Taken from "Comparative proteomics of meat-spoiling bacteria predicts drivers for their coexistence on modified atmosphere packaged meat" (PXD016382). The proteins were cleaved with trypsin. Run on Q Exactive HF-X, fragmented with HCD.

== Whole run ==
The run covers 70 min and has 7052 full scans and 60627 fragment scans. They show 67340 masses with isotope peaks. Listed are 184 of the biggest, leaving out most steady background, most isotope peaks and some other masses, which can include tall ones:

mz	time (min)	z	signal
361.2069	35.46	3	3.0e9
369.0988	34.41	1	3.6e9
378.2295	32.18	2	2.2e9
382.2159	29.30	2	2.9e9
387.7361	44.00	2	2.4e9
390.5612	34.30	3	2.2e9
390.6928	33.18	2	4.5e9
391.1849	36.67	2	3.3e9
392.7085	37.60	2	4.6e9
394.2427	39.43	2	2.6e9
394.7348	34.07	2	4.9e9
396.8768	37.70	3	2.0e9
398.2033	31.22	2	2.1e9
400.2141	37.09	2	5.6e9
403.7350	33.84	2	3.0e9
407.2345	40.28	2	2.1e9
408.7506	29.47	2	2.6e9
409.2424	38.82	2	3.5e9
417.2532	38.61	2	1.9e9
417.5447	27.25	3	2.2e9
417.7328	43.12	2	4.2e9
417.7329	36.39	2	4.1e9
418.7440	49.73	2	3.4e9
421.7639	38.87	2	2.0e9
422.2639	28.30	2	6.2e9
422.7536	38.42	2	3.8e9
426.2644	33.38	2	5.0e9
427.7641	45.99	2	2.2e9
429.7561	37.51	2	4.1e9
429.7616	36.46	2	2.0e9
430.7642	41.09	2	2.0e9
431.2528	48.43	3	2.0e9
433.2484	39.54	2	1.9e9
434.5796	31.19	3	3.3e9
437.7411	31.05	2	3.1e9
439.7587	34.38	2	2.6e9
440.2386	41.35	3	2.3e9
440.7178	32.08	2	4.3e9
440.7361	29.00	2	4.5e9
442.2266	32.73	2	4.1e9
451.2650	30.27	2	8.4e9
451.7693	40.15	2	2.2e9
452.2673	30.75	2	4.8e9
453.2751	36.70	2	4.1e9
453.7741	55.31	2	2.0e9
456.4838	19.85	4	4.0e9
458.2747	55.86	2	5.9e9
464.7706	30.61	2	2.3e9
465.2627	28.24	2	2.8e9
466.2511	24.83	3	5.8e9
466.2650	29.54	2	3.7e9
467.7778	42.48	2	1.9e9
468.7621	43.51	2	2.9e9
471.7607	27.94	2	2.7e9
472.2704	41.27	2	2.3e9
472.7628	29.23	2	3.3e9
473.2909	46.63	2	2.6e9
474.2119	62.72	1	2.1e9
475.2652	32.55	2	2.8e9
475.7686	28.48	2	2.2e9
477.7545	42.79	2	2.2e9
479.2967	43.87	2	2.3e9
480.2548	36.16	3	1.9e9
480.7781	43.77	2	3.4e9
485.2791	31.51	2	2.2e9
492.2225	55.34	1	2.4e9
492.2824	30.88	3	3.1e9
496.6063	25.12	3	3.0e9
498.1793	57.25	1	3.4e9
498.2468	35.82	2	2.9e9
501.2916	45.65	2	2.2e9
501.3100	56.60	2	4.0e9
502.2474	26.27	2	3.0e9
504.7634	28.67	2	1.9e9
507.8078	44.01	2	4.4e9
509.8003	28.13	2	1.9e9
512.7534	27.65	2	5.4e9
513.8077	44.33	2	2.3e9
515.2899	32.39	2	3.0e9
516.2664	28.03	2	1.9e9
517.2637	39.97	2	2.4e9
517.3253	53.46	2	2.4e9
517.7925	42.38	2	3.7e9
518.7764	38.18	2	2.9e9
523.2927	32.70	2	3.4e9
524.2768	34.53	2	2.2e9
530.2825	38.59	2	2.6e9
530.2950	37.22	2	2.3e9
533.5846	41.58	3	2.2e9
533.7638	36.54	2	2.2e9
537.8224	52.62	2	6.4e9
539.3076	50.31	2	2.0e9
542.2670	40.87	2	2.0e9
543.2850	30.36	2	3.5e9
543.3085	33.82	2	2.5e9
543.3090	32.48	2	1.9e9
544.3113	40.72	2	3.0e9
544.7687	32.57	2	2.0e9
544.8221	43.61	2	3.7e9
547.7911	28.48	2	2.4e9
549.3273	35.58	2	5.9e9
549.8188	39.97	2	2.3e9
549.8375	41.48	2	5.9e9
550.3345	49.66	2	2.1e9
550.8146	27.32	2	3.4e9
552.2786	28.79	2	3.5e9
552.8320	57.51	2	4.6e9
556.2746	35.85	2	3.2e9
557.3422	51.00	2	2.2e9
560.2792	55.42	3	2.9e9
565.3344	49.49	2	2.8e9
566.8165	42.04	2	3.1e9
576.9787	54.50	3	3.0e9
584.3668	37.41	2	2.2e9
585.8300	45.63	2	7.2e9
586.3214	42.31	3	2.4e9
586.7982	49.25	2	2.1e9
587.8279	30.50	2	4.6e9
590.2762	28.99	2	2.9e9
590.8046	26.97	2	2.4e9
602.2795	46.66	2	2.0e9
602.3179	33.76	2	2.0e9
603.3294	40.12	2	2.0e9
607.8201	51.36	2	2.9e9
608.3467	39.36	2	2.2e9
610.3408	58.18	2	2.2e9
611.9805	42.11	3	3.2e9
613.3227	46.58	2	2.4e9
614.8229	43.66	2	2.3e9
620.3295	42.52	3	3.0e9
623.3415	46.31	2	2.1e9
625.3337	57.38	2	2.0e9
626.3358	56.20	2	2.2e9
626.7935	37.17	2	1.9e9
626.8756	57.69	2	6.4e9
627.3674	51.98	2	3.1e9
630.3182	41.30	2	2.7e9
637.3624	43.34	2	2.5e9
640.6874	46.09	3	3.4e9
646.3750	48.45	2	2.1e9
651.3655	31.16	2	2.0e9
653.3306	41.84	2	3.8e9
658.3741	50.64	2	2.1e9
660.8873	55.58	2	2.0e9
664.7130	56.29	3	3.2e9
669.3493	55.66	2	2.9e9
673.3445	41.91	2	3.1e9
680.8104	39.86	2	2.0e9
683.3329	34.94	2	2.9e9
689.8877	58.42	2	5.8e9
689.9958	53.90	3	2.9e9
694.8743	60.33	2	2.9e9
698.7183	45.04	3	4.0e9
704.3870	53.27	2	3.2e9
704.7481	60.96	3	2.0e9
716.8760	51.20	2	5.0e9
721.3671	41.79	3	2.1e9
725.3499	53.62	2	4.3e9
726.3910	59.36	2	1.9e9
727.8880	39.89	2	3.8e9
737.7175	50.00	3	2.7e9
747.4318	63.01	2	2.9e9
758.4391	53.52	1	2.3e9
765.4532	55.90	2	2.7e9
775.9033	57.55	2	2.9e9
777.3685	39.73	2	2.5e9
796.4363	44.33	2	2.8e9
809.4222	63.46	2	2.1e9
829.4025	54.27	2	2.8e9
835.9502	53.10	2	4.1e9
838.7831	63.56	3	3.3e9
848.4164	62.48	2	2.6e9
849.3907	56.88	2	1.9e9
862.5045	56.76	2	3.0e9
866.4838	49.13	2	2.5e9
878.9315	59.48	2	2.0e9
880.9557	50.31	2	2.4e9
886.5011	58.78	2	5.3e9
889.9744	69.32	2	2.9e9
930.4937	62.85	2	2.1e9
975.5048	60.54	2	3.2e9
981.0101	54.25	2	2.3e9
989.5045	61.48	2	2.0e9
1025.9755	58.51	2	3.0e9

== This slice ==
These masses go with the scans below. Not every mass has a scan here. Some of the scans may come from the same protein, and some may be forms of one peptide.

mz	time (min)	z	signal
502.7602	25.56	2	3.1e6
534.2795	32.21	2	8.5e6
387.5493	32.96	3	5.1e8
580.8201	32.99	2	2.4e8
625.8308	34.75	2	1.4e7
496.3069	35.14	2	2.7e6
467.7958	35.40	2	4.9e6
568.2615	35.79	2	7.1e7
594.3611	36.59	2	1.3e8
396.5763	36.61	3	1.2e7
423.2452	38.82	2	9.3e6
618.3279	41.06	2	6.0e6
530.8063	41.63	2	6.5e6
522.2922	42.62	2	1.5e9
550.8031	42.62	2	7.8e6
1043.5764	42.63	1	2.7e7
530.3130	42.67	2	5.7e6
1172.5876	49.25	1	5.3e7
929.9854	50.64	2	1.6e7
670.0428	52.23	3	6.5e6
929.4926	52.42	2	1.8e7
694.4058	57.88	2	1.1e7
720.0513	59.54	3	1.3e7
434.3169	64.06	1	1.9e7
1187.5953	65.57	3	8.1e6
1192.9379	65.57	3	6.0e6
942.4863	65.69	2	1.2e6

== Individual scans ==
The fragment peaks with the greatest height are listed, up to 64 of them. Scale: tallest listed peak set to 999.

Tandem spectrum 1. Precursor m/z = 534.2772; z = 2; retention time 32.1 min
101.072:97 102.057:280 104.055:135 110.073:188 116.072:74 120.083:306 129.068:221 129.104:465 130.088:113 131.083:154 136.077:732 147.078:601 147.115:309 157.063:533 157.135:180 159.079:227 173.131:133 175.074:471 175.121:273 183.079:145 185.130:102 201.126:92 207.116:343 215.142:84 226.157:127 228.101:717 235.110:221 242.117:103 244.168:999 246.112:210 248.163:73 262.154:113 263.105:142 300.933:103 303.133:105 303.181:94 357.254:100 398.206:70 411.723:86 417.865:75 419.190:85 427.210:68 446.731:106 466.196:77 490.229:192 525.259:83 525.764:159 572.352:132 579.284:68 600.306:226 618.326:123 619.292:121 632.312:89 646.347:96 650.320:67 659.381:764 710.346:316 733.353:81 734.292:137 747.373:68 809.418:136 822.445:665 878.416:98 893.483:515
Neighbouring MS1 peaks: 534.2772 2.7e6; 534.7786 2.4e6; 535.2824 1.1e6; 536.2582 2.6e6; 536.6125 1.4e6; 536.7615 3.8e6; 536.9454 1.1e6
Candidate peptides: {"SSAYSNTLPK": 0.99}
From: phosphomevalonate kinase (KII88_04325, A0AB35FYS2)
Peaks accounted for: y1-H2O at 129.104, y1-NH3 at 130.088, int(SA-CO) at 131.083, imm. Y at 136.077, a2 at 147.078, y1 at 147.115, b2-H2O at 157.063, int(SA) at 159.079, b2 at 175.074, int(AY-CO) at 207.116, int(TL) at 215.142, y2-H2O at 226.157, b3-H2O at 228.101, int(AY) at 235.110, y2 at 244.168, b3 at 246.112, int(SNT) at 303.133, y3 at 357.254, y7 2+ at 411.723, int(YSNT) at 466.196, precursor-NH3 2+ at 525.764, y5 at 572.352, y6 at 659.381, y7 at 822.445, y8 at 893.483

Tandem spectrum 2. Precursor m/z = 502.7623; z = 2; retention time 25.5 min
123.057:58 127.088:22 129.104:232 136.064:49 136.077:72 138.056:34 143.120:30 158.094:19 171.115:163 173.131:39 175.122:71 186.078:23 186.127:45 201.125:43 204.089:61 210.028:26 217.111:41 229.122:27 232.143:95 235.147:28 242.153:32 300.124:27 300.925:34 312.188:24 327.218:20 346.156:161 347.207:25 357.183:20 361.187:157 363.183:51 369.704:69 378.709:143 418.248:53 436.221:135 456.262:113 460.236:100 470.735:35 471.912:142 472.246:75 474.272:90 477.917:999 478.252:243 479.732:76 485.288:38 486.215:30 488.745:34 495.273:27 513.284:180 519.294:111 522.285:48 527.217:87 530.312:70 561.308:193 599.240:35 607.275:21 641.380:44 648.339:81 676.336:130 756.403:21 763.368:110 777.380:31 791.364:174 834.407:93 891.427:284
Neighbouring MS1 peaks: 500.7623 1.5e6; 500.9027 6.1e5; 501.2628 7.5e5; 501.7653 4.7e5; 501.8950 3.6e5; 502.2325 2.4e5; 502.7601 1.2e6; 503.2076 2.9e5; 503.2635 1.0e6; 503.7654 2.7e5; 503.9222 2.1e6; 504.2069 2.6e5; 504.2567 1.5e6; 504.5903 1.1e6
Candidate peptides: {"IGADETATAR": 0.99}
From: HD domain-containing protein (KII88_08740, A0AB35G1N3)
Peaks accounted for: a2 at 143.120, y1-NH3 at 158.094, b2 at 171.115, y1 at 175.122, b3 at 242.153, y3 at 347.207, b4 at 357.183, y4 at 418.248, y5 at 519.294, y6 at 648.339, y7 at 763.368, y8 at 834.407, y9 at 891.427

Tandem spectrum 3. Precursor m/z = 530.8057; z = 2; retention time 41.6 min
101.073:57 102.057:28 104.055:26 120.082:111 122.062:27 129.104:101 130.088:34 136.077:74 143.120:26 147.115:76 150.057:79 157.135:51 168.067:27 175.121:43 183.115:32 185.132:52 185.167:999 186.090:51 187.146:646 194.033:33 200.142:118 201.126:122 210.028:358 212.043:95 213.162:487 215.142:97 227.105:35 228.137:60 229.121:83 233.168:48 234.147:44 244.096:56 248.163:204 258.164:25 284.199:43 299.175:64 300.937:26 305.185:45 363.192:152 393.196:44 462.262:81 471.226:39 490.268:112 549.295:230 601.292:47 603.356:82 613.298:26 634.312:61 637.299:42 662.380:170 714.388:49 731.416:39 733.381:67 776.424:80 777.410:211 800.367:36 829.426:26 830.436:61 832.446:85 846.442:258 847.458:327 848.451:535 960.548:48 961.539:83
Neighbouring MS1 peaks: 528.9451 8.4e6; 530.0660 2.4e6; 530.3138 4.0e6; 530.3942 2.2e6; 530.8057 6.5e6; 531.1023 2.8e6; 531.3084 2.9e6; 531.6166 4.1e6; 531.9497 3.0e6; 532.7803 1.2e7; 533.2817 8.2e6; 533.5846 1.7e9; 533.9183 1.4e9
Candidate peptides: {"VLAN(deam)LSVDTK": 0.99}
From: Large ribosomal subunit protein uL4 (rplD, A0AB35FZW6)
Peaks accounted for: y1-H2O at 129.104, y1-NH3 at 130.088, y1 at 147.115, int(LA-CO) at 157.135, int(LS-H2O) at 183.115, int(LA) at 185.132, a2 at 185.167, int(LS) at 201.126, b2 at 213.162, int(N(deam)L) at 229.121, y2 at 248.163, b3 at 284.199, y3 at 363.192, y4 at 462.262, y5 at 549.295, y6 at 662.380, y7 at 777.410, y8-H2O at 830.436, y8 at 848.451, y9 at 961.539

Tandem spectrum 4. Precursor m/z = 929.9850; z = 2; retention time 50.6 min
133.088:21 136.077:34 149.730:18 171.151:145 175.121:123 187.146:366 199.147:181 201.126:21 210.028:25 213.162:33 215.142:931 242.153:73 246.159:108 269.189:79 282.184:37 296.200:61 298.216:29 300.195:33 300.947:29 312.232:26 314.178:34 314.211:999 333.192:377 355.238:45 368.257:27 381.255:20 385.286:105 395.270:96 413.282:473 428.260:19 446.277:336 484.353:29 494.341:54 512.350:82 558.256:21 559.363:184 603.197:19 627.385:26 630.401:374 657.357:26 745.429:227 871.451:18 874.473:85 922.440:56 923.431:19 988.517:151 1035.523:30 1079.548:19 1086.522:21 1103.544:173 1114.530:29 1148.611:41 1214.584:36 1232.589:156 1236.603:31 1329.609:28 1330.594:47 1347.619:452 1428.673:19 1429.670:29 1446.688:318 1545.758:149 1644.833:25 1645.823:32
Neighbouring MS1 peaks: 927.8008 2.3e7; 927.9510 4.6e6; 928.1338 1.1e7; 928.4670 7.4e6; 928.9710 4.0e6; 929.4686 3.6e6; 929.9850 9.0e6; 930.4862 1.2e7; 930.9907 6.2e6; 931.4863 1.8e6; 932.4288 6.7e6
Candidate peptides: {"TLVVVDEDNEN(deam)AILSAR": 0.99}
From: Large ribosomal subunit protein uL4 (rplD, A0AB35FZW6)
Peaks accounted for: int(VV-CO) at 171.151, y1 at 175.121, a2 at 187.146, int(VV) at 199.147, int(LS) at 201.126, int(LV) at 213.162, b2 at 215.142, y2 at 246.159, b3-H2O at 296.200, int(VVV) at 298.216, int(LVV) at 312.232, int(VVD) at 314.178, b3 at 314.211, y3 at 333.192, a4 at 385.286, b4-H2O at 395.270, b4 at 413.282, y4 at 446.277, a5 at 484.353, b5-H2O at 494.341, b5 at 512.350, y5 at 559.363, b6 at 627.385, y6 at 630.401, y7 at 745.429, b8 at 871.451, y8 at 874.473, y9 at 988.517, y10-NH3 at 1086.522, y10 at 1103.544, b10 at 1114.530, y11-H2O at 1214.584, y11 at 1232.589, y12-H2O at 1329.609, y12-NH3 at 1330.594, y12 at 1347.619, y13-H2O at 1428.673, y13-NH3 at 1429.670, y13 at 1446.688, y14 at 1545.758, y15 at 1644.833, y15 isotope at 1645.823

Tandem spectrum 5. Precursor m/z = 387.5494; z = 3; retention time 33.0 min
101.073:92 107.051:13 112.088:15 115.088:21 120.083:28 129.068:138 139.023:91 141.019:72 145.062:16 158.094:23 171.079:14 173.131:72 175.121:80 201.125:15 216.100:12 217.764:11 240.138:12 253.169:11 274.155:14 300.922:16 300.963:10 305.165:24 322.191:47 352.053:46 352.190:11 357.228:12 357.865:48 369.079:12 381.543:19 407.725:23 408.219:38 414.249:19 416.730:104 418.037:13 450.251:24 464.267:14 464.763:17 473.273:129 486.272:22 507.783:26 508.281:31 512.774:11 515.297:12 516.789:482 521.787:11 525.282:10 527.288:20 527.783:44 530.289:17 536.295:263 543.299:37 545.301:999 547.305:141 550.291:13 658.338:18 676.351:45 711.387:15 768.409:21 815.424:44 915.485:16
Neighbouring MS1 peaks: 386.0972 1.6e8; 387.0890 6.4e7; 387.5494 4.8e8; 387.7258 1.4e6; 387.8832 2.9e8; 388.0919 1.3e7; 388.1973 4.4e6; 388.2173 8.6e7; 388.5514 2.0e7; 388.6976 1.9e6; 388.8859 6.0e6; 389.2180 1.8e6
Candidate peptides: {"AGSIREPQFR": 0.99}
From: Large ribosomal subunit protein uL4 (rplD, A0AB35FZW6)
Peaks accounted for: a2 at 101.073, imm. R-NH3 at 112.088, imm. F at 120.083, b2 at 129.068, int(GS) at 145.062, y1-NH3 at 158.094, int(SI-CO) at 173.131, y1 at 175.121, int(SI) at 201.125, b3 at 216.100, y4 2+ at 274.155, y2-NH3 at 305.165, y2 at 322.191, int(SIR) at 357.228, precursor-H2O 3+ at 381.543, y6-H2O 2+ at 407.725, y6-NH3 2+ at 408.219, int(GSIR) at 414.249, y6 2+ at 416.730, y3 at 450.251, y7-H2O 2+ at 464.267, y7-NH3 2+ at 464.763, y7 2+ at 473.273, int(SIRE) at 486.272, y8-H2O 2+ at 507.783, y8-NH3 2+ at 508.281, y8 2+ at 516.789, y9-H2O 2+ at 536.295, y9 2+ at 545.301, y4 at 547.305, y5-H2O at 658.338, y5 at 676.351, b7 at 711.387, y6-NH3 at 815.424

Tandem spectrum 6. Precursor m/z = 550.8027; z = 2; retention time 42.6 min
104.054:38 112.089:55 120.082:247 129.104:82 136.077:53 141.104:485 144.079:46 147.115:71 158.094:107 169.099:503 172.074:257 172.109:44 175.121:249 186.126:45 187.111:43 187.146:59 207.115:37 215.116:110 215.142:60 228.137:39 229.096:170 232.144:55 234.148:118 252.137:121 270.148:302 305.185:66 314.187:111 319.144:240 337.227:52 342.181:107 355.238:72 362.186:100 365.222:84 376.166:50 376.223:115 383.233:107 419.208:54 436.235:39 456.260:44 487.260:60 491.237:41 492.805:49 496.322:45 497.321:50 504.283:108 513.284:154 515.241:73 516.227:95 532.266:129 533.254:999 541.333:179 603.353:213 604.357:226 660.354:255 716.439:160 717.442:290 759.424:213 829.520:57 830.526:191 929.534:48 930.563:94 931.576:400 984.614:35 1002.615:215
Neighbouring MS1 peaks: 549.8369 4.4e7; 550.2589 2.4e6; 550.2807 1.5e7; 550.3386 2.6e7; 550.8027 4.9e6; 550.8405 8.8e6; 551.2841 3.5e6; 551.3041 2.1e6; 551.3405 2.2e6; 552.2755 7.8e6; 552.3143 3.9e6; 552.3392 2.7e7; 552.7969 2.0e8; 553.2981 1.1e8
Candidate peptides: {"(cam)-GGGIVFGPSPR": 0.65}
From: Large ribosomal subunit protein uL4 (rplD, A0AB35FZW6), if the peptide is right
Peaks accounted for: imm. R-NH3 at 112.089, imm. F at 120.082, a2 at 144.079, y1-NH3 at 158.094, b2 at 172.074, y1 at 175.121, int(GGI) at 228.137, b3 at 229.096, a4 at 314.187, b4 at 342.181, y4 at 456.260, y5 at 513.284, y6 at 660.354, y7 at 759.424, y9 at 929.534

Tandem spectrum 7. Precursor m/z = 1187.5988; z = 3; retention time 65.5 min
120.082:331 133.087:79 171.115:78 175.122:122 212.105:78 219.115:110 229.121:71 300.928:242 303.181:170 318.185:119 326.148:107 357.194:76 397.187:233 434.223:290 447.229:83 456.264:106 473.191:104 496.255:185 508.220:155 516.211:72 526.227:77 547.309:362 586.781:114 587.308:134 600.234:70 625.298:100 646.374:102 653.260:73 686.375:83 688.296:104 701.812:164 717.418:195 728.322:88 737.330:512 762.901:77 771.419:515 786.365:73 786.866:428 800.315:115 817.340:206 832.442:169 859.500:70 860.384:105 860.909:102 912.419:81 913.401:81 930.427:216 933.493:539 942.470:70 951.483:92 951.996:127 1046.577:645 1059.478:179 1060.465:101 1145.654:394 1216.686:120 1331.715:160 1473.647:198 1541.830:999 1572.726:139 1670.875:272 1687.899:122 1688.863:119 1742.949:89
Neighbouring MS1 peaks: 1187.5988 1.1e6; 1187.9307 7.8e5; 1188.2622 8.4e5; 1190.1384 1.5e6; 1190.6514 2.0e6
Candidate peptides: {"QDGSQTAEIELDDAVFAVEPNNAVITDAVLMQR isolated at M+1": 0.99}
From: Large ribosomal subunit protein uL4 (rplD, A0AB35FZW6)
Peaks accounted for: imm. F at 120.082, int(AV) at 171.115, y1 at 175.122, int(PN) at 212.105, int(FA) at 219.115, int(LD) at 229.121, y2 at 303.181, int(AVF) at 318.185, int(PNN) at 326.148, int(PNNA) at 397.187, y3 at 434.223, int(FAVE) at 447.229, int(ELDD) at 473.191, int(PNNAV) at 496.255, b5 at 516.211, y4 at 547.309, b6-NH3 at 600.234, y5 at 646.374, b7 at 688.296, y6 at 717.418, y14-NH3 2+ at 762.901, y14 2+ at 771.419, b8-NH3 at 800.315, b8 at 817.340, y7 at 832.442, b9-H2O at 912.419, b9-NH3 at 913.401, b9 at 930.427, y8 at 933.493, y9 at 1046.577, b10 at 1059.478, y10 at 1145.654, y11 at 1216.686, b14 at 1473.647, y14 at 1541.830, b15 at 1572.726, y15 at 1670.875

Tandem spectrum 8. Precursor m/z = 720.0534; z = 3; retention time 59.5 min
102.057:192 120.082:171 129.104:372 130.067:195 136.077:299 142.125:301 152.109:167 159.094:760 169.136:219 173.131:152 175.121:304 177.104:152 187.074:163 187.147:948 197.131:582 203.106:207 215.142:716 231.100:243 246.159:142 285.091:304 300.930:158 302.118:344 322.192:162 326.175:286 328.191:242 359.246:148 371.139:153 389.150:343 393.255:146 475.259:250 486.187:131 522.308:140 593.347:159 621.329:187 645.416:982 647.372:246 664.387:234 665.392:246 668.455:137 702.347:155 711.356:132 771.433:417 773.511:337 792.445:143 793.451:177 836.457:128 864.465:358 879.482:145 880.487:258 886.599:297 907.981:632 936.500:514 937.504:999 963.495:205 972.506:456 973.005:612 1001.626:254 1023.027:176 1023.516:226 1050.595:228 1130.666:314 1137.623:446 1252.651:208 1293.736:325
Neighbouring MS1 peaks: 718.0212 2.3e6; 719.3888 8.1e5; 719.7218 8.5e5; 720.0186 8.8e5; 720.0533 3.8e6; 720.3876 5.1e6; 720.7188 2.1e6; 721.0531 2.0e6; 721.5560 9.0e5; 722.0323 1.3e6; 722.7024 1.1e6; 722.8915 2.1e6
Candidate peptides: {"LTESGETFYEDIKPLIFR": 0.99}
From: LysR family transcriptional regulator (KII88_00455, A0AB35FX63)
Peaks accounted for: imm. E at 102.057, imm. F at 120.082, imm. Y at 136.077, y1 at 175.121, int(GE) at 187.074, a2 at 187.147, b2-H2O at 197.131, int(TE-CO) at 203.106, b2 at 215.142, int(TE) at 231.100, y2 at 322.192, b3-H2O at 326.175, y5 at 645.416, y10 2+ at 647.372, y12 2+ at 771.433, y6 at 773.511, y14 2+ at 864.465, y7 at 886.599, y15 2+ at 907.981, y16-H2O 2+ at 963.495, y16 2+ at 972.506, y16 2+ isotope at 973.005, y8 at 1001.626, y17 2+ at 1023.027, y9 at 1130.666, y10 at 1293.736

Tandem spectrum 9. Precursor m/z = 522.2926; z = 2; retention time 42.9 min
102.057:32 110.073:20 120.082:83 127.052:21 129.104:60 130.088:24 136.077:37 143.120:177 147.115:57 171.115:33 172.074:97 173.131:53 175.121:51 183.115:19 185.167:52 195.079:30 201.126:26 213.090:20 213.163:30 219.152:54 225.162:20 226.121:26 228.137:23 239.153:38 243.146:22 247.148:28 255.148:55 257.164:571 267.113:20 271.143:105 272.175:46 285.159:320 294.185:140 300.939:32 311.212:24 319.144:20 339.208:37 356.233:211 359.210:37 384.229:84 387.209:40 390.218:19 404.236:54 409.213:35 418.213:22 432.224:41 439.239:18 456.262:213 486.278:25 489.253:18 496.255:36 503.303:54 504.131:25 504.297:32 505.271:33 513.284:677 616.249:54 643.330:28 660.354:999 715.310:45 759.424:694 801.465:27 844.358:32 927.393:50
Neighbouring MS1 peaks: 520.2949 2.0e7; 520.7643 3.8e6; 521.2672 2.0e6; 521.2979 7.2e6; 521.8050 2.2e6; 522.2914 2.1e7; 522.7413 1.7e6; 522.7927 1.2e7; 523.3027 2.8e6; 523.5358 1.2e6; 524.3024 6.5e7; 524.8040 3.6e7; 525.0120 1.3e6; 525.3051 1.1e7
Candidate peptides: {"GGGIVFGPSPR": 0.99}
From: Large ribosomal subunit protein uL4 (rplD, A0AB35FZW6)
Peaks accounted for: imm. F at 120.082, int(GI-CO) at 143.120, int(GI) at 171.115, b3 at 172.074, y1 at 175.121, int(IV-CO) at 185.167, int(IV) at 213.163, int(VF-CO) at 219.152, int(GGI) at 228.137, int(VF) at 247.148, y2-NH3 at 255.148, a4 at 257.164, y2 at 272.175, b4 at 285.159, a5 at 356.233, y3 at 359.210, b5 at 384.229, y4-NH3 at 439.239, y4 at 456.262, y5-NH3 at 496.255, y5 at 513.284, y6-NH3 at 643.330, y6 at 660.354, y7 at 759.424

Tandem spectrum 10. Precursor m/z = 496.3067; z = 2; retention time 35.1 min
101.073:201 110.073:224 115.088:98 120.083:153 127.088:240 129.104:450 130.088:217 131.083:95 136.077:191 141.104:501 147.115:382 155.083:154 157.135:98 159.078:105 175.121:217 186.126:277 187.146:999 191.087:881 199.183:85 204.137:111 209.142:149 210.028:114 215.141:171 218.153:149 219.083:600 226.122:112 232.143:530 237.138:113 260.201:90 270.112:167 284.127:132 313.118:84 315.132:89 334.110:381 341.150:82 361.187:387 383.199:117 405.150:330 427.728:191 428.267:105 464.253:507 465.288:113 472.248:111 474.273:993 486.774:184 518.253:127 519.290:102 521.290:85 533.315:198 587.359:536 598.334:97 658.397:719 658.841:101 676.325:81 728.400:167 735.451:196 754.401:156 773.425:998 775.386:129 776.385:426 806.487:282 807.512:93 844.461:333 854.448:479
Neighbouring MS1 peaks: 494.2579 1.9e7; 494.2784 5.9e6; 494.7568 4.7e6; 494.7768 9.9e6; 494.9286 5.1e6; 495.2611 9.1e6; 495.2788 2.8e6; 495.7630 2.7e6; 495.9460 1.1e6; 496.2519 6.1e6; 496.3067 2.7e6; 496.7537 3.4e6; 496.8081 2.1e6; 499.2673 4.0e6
Candidate peptides: {"K(cam)AYQLALK": 0.25, "(cam)-KAYQLALK": 0.15}
Localization is not certain.
From: Large ribosomal subunit protein uL4 (rplD, A0AB35FZW6), if the peptide is right
Fragments explained for the first candidate: y1-H2O at 129.104, y1-NH3 at 130.088, imm. Y at 136.077, y1 at 147.115, y2 at 260.201, y6 at 735.451, y7 at 806.487

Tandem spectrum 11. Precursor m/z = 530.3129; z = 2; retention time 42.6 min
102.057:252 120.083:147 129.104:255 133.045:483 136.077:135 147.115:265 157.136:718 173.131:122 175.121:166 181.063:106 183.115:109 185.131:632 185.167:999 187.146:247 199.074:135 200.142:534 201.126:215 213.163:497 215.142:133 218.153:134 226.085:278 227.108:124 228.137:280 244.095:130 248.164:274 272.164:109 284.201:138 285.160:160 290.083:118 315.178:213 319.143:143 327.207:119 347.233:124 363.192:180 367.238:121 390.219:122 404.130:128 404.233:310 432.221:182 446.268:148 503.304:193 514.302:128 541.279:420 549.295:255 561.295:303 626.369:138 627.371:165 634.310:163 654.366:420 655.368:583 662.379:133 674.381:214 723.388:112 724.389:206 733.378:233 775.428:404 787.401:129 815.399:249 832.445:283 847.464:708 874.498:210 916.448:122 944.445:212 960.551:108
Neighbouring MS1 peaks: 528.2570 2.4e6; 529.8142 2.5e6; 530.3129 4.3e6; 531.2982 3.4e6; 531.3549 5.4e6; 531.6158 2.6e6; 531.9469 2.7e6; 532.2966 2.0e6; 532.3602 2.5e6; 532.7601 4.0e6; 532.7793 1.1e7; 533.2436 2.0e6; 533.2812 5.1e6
Relative to scan 3, this peptide measures about 0.99 Da lighter. Shared peaks include scan 3's b2, b3, y1, y2, y3, y5 and y6. Moved by the same mass: that scan's y8 to 847.464, y9 to 960.551.
Candidate peptides: {"VLANLSVDTK": 0.99}
From: Large ribosomal subunit protein uL4 (rplD, A0AB35FZW6)
Peaks accounted for: y1-H2O at 129.104, y1 at 147.115, a2 at 185.167, b2 at 213.163, y2 at 248.164, b3 at 284.201, y3 at 363.192, y5 at 549.295, y6 at 662.379, y8 at 847.464, y9 at 960.551

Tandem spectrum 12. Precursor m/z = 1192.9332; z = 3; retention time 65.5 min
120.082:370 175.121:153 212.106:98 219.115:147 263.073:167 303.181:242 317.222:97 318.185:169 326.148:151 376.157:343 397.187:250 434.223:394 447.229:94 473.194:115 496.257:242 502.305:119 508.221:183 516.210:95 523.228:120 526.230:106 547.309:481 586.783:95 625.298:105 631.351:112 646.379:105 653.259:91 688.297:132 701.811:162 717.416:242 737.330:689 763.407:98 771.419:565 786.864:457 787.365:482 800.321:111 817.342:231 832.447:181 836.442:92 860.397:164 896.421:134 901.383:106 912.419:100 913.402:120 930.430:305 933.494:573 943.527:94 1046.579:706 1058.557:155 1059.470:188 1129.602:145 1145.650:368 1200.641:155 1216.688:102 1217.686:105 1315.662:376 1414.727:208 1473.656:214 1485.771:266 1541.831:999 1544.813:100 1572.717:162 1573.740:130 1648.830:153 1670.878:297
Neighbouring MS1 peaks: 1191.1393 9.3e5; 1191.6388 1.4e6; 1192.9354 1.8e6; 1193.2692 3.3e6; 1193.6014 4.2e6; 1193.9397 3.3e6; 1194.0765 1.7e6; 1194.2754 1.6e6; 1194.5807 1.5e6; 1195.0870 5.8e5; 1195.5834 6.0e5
Candidate peptides: {"QDGSQTAEIELDDAVFAVEP(ox)NNAVITDAVLMQR isolated at M+1": 0.98}
From: Large ribosomal subunit protein uL4 (rplD, A0AB35FZW6)
Peaks accounted for: imm. F at 120.082, y1 at 175.121, y2 at 303.181, int(AVF) at 318.185, y3 at 434.223, int(FAVE) at 447.229, int(ELDD) at 473.194, b5 at 516.210, y4 at 547.309, y5 at 646.379, b7 at 688.297, y6 at 717.416, b8-NH3 at 800.321, b8 at 817.342, y7 at 832.447, b9-H2O at 912.419, b9-NH3 at 913.402, b9 at 930.430, y8 at 933.494, y9 at 1046.579, b10 at 1059.470, y10 at 1145.650, y11 at 1216.688, y11 isotope at 1217.686, b14 at 1473.656, b15 at 1572.717

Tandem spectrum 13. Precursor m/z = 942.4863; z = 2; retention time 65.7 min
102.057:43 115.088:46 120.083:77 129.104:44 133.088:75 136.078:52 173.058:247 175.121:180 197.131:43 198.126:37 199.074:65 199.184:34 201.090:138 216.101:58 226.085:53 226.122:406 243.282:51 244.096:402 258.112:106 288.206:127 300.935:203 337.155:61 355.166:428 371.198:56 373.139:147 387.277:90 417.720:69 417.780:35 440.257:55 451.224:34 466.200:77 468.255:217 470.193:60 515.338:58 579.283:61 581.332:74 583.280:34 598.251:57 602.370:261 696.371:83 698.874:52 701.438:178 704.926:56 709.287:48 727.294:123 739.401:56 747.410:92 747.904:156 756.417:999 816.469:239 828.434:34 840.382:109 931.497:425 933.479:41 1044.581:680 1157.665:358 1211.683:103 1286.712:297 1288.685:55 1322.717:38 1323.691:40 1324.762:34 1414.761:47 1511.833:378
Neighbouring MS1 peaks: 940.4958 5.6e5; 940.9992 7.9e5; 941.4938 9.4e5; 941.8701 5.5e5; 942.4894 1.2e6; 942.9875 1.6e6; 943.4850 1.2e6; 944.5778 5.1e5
Candidate peptides: {"DGAEPQEILDDVSQVLR": 0.99}
From: Cation transporter (KII88_02720, A0AB35FY84)
Peaks accounted for: imm. E at 102.057, b2 at 173.058, y1 at 175.121, int(PQ-CO) at 198.126, int(AE) at 201.090, a3 at 216.101, b3-H2O at 226.085, int(PQ) at 226.122, b3 at 244.096, int(QE) at 258.112, y2 at 288.206, int(EPQ-H2O) at 337.155, int(EPQ) at 355.166, int(QEI) at 371.198, b4 at 373.139, y3 at 387.277, b5 at 470.193, y4 at 515.338, int(PQEIL) at 581.332, b6 at 598.251, y5 at 602.370, y6 at 701.438, b7-H2O at 709.287, b7 at 727.294, y13-H2O 2+ at 747.410, y13-NH3 2+ at 747.904, y13 2+ at 756.417, y7 at 816.469, b8 at 840.382, y8 at 931.497, precursor-H2O 2+ at 933.479, y9 at 1044.581, y10 at 1157.665, y11 at 1286.712, y12 at 1414.761, y13 at 1511.833

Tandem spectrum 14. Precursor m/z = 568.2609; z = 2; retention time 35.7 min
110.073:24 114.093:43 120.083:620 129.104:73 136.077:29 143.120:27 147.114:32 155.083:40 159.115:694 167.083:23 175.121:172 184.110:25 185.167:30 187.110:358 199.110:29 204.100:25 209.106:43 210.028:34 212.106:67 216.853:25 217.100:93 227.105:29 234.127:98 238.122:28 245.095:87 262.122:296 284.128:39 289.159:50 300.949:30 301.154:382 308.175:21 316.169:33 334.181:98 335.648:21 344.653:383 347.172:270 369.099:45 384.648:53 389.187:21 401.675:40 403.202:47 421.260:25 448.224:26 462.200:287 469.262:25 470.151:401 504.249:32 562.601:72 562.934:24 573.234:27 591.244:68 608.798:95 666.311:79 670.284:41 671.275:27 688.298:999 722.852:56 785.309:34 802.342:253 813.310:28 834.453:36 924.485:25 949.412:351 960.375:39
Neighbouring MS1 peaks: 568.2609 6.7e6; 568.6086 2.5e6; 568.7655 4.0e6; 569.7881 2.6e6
Candidate peptides: no reliable match

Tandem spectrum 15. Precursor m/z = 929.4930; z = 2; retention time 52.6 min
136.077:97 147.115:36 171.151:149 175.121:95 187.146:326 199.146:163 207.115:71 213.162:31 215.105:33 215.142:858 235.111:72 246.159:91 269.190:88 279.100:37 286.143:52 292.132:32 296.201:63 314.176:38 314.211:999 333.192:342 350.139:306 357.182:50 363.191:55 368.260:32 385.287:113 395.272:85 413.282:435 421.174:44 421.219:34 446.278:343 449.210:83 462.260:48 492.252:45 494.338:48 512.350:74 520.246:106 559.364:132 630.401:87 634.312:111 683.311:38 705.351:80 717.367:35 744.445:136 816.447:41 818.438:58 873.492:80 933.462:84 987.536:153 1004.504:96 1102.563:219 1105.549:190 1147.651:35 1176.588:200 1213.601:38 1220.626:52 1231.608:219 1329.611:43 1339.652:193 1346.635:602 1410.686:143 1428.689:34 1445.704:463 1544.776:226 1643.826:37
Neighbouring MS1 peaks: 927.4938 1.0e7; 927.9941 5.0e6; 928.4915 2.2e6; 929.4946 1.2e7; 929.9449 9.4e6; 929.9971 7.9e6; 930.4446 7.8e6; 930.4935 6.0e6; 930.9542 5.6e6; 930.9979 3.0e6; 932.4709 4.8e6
Compared with scan 4, the neutral mass is about 0.98 Da lighter. The peaks in common include that scan's b4, b5, y1, y2, y3, y4, y5 and y6. Shifted by that mass: scan 4's y7 to 744.445, y8 to 873.492, y9 to 987.536, y10 to 1102.563, y11 to 1231.608.
Candidate peptides: {"TLVVVDEDNENAILSAR": 0.99}
From: Large ribosomal subunit protein uL4 (rplD, A0AB35FZW6)
Peaks accounted for: int(VV-CO) at 171.151, y1 at 175.121, a2 at 187.146, int(VV) at 199.146, int(LV) at 213.162, int(VD) at 215.105, b2 at 215.142, y2 at 246.159, b3-H2O at 296.201, int(VVD) at 314.176, b3 at 314.211, y3 at 333.192, a4 at 385.287, b4-H2O at 395.272, b4 at 413.282, y4 at 446.278, b5-H2O at 494.338, b5 at 512.350, y5 at 559.364, y6 at 630.401, y7 at 744.445, y8 at 873.492, y9 at 987.536, y10 at 1102.563, y11-H2O at 1213.601, y11 at 1231.608, y12-NH3 at 1329.611, y12 at 1346.635, y13-NH3 at 1428.689, y13 at 1445.704, y14 at 1544.776
Likely also present: AYDVAYATADLAGDVTDK, charge 2, m/z 929.95; its peaks: y1 at 147.115, b2 at 235.111, b3 at 350.139, y3 at 363.191, b4 at 449.210, y4 at 462.260, b5 at 520.246, y6 at 634.312, b6 at 683.311, y7 at 705.351, y8 at 818.438, y9 at 933.462, y10 at 1004.504, y11 at 1105.549, y12 at 1176.588, y13 at 1339.652, y14 at 1410.686

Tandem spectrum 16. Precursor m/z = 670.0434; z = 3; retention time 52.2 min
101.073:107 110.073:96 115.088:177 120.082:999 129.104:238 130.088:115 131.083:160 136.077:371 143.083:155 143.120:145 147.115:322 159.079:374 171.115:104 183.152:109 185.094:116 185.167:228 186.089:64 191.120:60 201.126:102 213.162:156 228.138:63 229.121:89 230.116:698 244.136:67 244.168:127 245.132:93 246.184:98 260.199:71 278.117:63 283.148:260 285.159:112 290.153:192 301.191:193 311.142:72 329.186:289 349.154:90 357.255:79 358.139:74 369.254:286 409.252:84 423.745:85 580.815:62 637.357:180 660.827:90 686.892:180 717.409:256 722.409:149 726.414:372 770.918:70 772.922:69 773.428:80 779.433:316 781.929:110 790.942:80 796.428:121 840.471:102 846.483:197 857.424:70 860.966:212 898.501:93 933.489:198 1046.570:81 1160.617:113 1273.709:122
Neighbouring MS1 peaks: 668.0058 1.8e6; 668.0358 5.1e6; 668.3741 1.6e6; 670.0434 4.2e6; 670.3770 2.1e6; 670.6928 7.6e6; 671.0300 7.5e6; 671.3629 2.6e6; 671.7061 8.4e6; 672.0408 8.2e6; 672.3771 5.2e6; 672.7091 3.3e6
Candidate peptides: {"DNQLLLTHNLPAGYITPK": 0.60}
From: phosphomevalonate kinase (KII88_04325, A0AB35FYS2), if the peptide is right
Peaks accounted for: imm. Q at 101.073, imm. H at 110.073, y1-H2O at 129.104, y1-NH3 at 130.088, imm. Y at 136.077, y1 at 147.115, y2 at 244.168, b3 at 358.139, y8 2+ at 423.745, y8 at 846.483

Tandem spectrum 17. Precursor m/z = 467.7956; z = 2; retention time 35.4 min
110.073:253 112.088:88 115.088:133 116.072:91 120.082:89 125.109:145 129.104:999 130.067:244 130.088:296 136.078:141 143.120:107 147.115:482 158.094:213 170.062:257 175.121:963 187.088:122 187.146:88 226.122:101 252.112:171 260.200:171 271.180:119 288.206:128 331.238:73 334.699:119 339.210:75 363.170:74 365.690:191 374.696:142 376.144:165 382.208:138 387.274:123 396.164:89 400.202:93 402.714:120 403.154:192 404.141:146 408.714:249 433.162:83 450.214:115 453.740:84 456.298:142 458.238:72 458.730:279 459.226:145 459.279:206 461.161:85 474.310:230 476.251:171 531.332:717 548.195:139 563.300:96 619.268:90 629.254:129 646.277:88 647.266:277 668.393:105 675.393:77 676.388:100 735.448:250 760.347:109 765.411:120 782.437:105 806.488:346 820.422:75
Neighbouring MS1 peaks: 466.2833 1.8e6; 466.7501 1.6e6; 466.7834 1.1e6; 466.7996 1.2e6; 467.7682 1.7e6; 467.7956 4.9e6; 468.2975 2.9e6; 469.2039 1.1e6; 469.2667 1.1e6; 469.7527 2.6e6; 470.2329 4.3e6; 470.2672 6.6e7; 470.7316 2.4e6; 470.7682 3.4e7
Candidate peptides: {"KAYQLALK": 0.99}
From: Large ribosomal subunit protein uL4 (rplD, A0AB35FZW6)
Peaks accounted for: y1-H2O at 129.104, y1-NH3 at 130.088, imm. Y at 136.078, y1 at 147.115, y2 at 260.200, y3 at 331.238, precursor-NH3 2+ at 459.279, b6 at 675.393, y6 at 735.448, y7 at 806.488

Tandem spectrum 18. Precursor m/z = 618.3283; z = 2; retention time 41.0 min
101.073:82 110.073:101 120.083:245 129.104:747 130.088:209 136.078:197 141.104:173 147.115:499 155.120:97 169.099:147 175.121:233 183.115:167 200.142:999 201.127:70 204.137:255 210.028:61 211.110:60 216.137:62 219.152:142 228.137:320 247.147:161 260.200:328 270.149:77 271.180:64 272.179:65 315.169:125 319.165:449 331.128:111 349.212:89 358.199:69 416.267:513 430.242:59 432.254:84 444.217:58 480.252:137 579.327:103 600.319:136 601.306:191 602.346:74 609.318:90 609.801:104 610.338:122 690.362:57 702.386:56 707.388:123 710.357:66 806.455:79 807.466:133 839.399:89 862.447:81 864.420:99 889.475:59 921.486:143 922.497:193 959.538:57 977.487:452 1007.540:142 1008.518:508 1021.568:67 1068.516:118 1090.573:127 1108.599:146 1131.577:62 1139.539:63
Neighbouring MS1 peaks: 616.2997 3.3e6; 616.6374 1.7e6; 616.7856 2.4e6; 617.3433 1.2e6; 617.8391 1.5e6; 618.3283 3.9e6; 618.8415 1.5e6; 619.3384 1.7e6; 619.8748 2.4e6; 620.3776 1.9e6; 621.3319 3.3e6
Candidate peptides: {"NLSN(deam)VQVMTTK": 0.99}
From: Large ribosomal subunit protein uL4 (rplD, A0AB35FZW6)
Peaks accounted for: imm. Q at 101.073, y1-H2O at 129.104, y1-NH3 at 130.088, y1 at 147.115, a2 at 200.142, b2-NH3 at 211.110, b2 at 228.137, b3 at 315.169, y3 at 349.212, y4 at 480.252, y5 at 579.327, precursor-H2O 2+ at 609.318, y6-NH3 at 690.362, y6 at 707.388, y7 at 806.455, y8 at 921.486, y9 at 1008.518

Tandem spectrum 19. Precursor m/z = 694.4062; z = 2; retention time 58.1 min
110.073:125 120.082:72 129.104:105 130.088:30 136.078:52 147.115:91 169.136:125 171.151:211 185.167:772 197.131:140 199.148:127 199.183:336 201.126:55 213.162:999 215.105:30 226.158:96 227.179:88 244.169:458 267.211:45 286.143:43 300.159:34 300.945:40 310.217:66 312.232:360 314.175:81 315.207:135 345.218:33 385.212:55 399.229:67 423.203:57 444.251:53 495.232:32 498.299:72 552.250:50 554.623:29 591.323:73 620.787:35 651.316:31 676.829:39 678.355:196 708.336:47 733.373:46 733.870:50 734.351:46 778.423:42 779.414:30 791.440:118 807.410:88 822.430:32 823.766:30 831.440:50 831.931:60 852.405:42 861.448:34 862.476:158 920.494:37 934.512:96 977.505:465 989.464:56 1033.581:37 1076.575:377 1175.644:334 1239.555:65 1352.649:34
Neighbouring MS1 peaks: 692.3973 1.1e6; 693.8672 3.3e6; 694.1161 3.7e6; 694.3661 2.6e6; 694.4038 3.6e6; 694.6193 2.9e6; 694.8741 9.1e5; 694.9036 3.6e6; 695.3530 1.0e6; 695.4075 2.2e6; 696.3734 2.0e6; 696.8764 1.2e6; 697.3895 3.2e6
Candidate peptides: {"LVVVDALSFEAPK": 0.99}
From: Large ribosomal subunit protein uL4 (rplD, A0AB35FZW6)
Peaks accounted for: imm. F at 120.082, y1-H2O at 129.104, y1-NH3 at 130.088, y1 at 147.115, int(VV-CO) at 171.151, a2 at 185.167, int(VV) at 199.148, int(LS) at 201.126, b2 at 213.162, int(VD) at 215.105, y2-H2O at 226.158, y2 at 244.169, int(VDA) at 286.143, int(DAL) at 300.159, b3 at 312.232, int(VVD) at 314.175, y3 at 315.207, int(VVDA) at 385.212, int(VDAL) at 399.229, y4 at 444.251, y5 at 591.323, y6 at 678.355, y7 at 791.440, y8 at 862.476, y9 at 977.505, y10 at 1076.575, y11 at 1175.644

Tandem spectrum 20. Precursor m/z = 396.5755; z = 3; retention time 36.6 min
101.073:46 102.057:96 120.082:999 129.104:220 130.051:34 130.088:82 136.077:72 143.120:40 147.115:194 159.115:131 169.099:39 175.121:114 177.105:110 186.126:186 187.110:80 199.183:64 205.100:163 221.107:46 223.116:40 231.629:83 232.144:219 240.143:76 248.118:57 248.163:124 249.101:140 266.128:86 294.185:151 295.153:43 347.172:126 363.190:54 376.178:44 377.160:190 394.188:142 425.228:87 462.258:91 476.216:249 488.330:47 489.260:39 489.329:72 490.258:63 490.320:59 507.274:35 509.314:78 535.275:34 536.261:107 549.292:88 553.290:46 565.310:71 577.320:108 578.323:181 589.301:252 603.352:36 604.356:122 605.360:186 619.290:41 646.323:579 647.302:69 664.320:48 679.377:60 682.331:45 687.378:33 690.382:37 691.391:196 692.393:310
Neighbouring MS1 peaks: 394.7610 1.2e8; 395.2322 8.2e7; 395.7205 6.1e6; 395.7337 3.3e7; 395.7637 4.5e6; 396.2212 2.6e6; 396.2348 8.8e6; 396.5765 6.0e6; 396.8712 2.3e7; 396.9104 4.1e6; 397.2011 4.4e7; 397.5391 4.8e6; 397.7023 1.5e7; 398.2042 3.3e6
Compared with scan 11, this peptide measures about 128.09 Da heavier. Recurring here: scan 11's y1, y2, y3 and y5.
Candidate peptides: {"KVLANLSVDTK": 0.90}
From: Large ribosomal subunit protein uL4 (rplD, A0AB35FZW6)
Peaks accounted for: y1-H2O at 129.104, y1-NH3 at 130.088, y1 at 147.115, y4-NH3 2+ at 223.116, y4 2+ at 231.629, y2 at 248.163, y3 at 363.190, y4 at 462.258, b5-NH3 at 509.314, y5 at 549.292
Likely also present: FGLEDGR, charge 2, m/z 397.20; its peaks: y1 at 175.121, b2 at 205.100, y2 at 232.144, y3 at 347.172, y4 at 476.216, y5 at 589.301, y6 at 646.323

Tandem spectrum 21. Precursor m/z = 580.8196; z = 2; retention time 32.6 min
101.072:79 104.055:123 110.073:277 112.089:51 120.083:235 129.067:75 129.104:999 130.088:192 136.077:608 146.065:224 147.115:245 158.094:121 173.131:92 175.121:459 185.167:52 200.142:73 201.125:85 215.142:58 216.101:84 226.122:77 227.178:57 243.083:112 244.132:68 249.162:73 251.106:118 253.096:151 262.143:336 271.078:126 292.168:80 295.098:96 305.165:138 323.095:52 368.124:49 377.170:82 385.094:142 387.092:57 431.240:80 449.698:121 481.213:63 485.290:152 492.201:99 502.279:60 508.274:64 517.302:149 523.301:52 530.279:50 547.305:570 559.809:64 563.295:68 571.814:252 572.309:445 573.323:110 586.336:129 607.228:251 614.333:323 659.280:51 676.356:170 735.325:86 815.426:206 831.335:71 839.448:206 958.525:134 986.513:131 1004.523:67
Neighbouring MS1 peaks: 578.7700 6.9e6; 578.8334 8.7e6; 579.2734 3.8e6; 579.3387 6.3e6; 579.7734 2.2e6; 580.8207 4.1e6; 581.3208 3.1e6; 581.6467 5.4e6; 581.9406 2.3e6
The same neutral mass as scan 5, in a different charge state and at about the same time. The peaks in common include that scan's b2, b3, y1, y4 and y5.
Candidate peptides: {"AGSIREPQFR": 0.99}
From: Large ribosomal subunit protein uL4 (rplD, A0AB35FZW6)
Peaks accounted for: a2 at 101.072, imm. R-NH3 at 112.089, imm. F at 120.083, b2 at 129.067, y1-NH3 at 158.094, y1 at 175.121, b3 at 216.101, y2-NH3 at 305.165, b5 at 485.290, y8-NH3 2+ at 508.274, y4-NH3 at 530.279, y4 at 547.305, precursor-H2O 2+ at 571.814, precursor-NH3 2+ at 572.309, a6 at 586.336, b6 at 614.333, y5 at 676.356, y6-NH3 at 815.426, b8 at 839.448, a9 at 958.525, b9 at 986.513

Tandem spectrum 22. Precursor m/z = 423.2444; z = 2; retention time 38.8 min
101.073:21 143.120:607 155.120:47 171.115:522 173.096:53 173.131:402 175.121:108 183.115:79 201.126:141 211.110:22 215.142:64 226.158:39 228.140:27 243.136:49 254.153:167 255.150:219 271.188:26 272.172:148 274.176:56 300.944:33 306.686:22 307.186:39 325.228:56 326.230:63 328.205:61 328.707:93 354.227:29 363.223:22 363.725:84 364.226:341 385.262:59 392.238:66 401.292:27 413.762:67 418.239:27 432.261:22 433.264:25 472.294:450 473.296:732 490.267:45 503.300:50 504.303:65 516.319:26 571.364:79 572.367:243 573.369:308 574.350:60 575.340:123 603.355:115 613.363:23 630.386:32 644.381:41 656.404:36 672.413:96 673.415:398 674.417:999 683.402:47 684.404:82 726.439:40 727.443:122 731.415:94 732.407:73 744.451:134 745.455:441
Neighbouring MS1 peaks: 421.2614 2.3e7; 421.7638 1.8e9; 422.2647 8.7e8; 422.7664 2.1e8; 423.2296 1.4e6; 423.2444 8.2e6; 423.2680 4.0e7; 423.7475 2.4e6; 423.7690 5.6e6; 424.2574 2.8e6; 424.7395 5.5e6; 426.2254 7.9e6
Candidate peptides: unidentified

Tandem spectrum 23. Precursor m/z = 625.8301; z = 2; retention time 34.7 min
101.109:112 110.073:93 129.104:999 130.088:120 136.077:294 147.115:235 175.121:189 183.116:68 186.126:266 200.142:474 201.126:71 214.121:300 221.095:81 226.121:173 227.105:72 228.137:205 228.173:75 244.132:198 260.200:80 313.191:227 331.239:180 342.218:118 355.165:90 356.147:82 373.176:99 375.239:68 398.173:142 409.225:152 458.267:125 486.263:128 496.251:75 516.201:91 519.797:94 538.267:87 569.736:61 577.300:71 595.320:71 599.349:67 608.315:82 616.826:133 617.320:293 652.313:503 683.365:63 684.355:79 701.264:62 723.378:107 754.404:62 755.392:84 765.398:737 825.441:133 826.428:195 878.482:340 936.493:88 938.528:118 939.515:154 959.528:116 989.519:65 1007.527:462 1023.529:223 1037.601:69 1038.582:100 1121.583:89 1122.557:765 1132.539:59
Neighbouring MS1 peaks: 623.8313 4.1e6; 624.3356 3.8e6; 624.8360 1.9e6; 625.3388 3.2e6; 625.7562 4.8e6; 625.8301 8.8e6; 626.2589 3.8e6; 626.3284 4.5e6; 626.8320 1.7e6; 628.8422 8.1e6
Compared with scan 18, the neutral mass is about 15.00 Da heavier. Recurring here: scan 18's b2 and y1. Moved by the same mass: scan 18's y8 to 936.493, y9 to 1023.529.
Candidate peptides: {"NLSNVQVM(ox)TTK": 0.99}
From: Large ribosomal subunit protein uL4 (rplD, A0AB35FZW6)
Peaks accounted for: imm. K at 101.109, y1-H2O at 129.104, y1-NH3 at 130.088, y1 at 147.115, a2 at 200.142, b2 at 228.137, y4 at 496.251, y5 at 595.320, precursor-H2O 2+ at 616.826, precursor-NH3 2+ at 617.320, y6 at 723.378, y8 at 936.493, y9-CH4SO at 959.528, y9 at 1023.529

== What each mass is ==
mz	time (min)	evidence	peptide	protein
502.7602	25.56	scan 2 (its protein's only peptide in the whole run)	IGADETATAR	HD domain-containing protein (A0AB35G1N3) (rests on one peptide)
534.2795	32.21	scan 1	SSAYSNTLPK	phosphomevalonate kinase (A0AB35FYS2)
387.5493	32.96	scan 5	AGSIREPQFR	rplD
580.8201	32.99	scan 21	AGSIREPQFR	rplD
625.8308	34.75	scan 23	NLSNVQVM(ox)TTK	rplD
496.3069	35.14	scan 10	K(cam)AYQLALK (only a guess)	rplD, if the peptide is right
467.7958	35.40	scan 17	KAYQLALK	rplD
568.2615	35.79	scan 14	unknown	-
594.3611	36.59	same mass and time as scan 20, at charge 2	KVLANLSVDTK	rplD
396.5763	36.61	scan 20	KVLANLSVDTK	rplD
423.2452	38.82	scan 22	unknown	-
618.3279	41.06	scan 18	NLSN(deam)VQVMTTK	rplD
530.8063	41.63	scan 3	VLAN(deam)LSVDTK	rplD
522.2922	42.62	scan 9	GGGIVFGPSPR	rplD
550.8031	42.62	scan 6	(cam)-GGGIVFGPSPR (uncertain)	rplD, if the peptide is right
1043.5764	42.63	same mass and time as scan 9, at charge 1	GGGIVFGPSPR	rplD
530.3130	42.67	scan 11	VLANLSVDTK	rplD
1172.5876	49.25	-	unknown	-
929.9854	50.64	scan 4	TLVVVDEDNEN(deam)AILSAR	rplD
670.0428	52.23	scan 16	DNQLLLTHNLPAGYITPK (uncertain)	phosphomevalonate kinase (A0AB35FYS2), if the peptide is right
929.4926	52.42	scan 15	TLVVVDEDNENAILSAR	rplD
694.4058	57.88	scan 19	LVVVDALSFEAPK	rplD
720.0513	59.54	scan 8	LTESGETFYEDIKPLIFR	LysR family transcriptional regulator (A0AB35FX63)
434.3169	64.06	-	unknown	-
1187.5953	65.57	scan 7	QDGSQTAEIELDDAVFAVEPNNAVITDAVLMQR isolated at M+1	rplD
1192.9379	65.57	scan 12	QDGSQTAEIELDDAVFAVEP(ox)NNAVITDAVLMQR isolated at M+1	rplD
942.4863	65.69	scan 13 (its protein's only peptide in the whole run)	DGAEPQEILDDVSQVLR	Cation transporter (A0AB35FY84) (rests on one peptide)

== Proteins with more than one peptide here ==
- Scans 3, 4, 5, 7, 9, 11, 12, 15, 17, 18, 19, 20, 21 and 23: 9 peptides of Large ribosomal subunit protein uL4 (rplD, A0AB35FZW6). These scans cover residues 9-41, 75-95, 104-111, 123-135 and 141-179 of its 207 residues. Scans 6 and 10 may belong here too.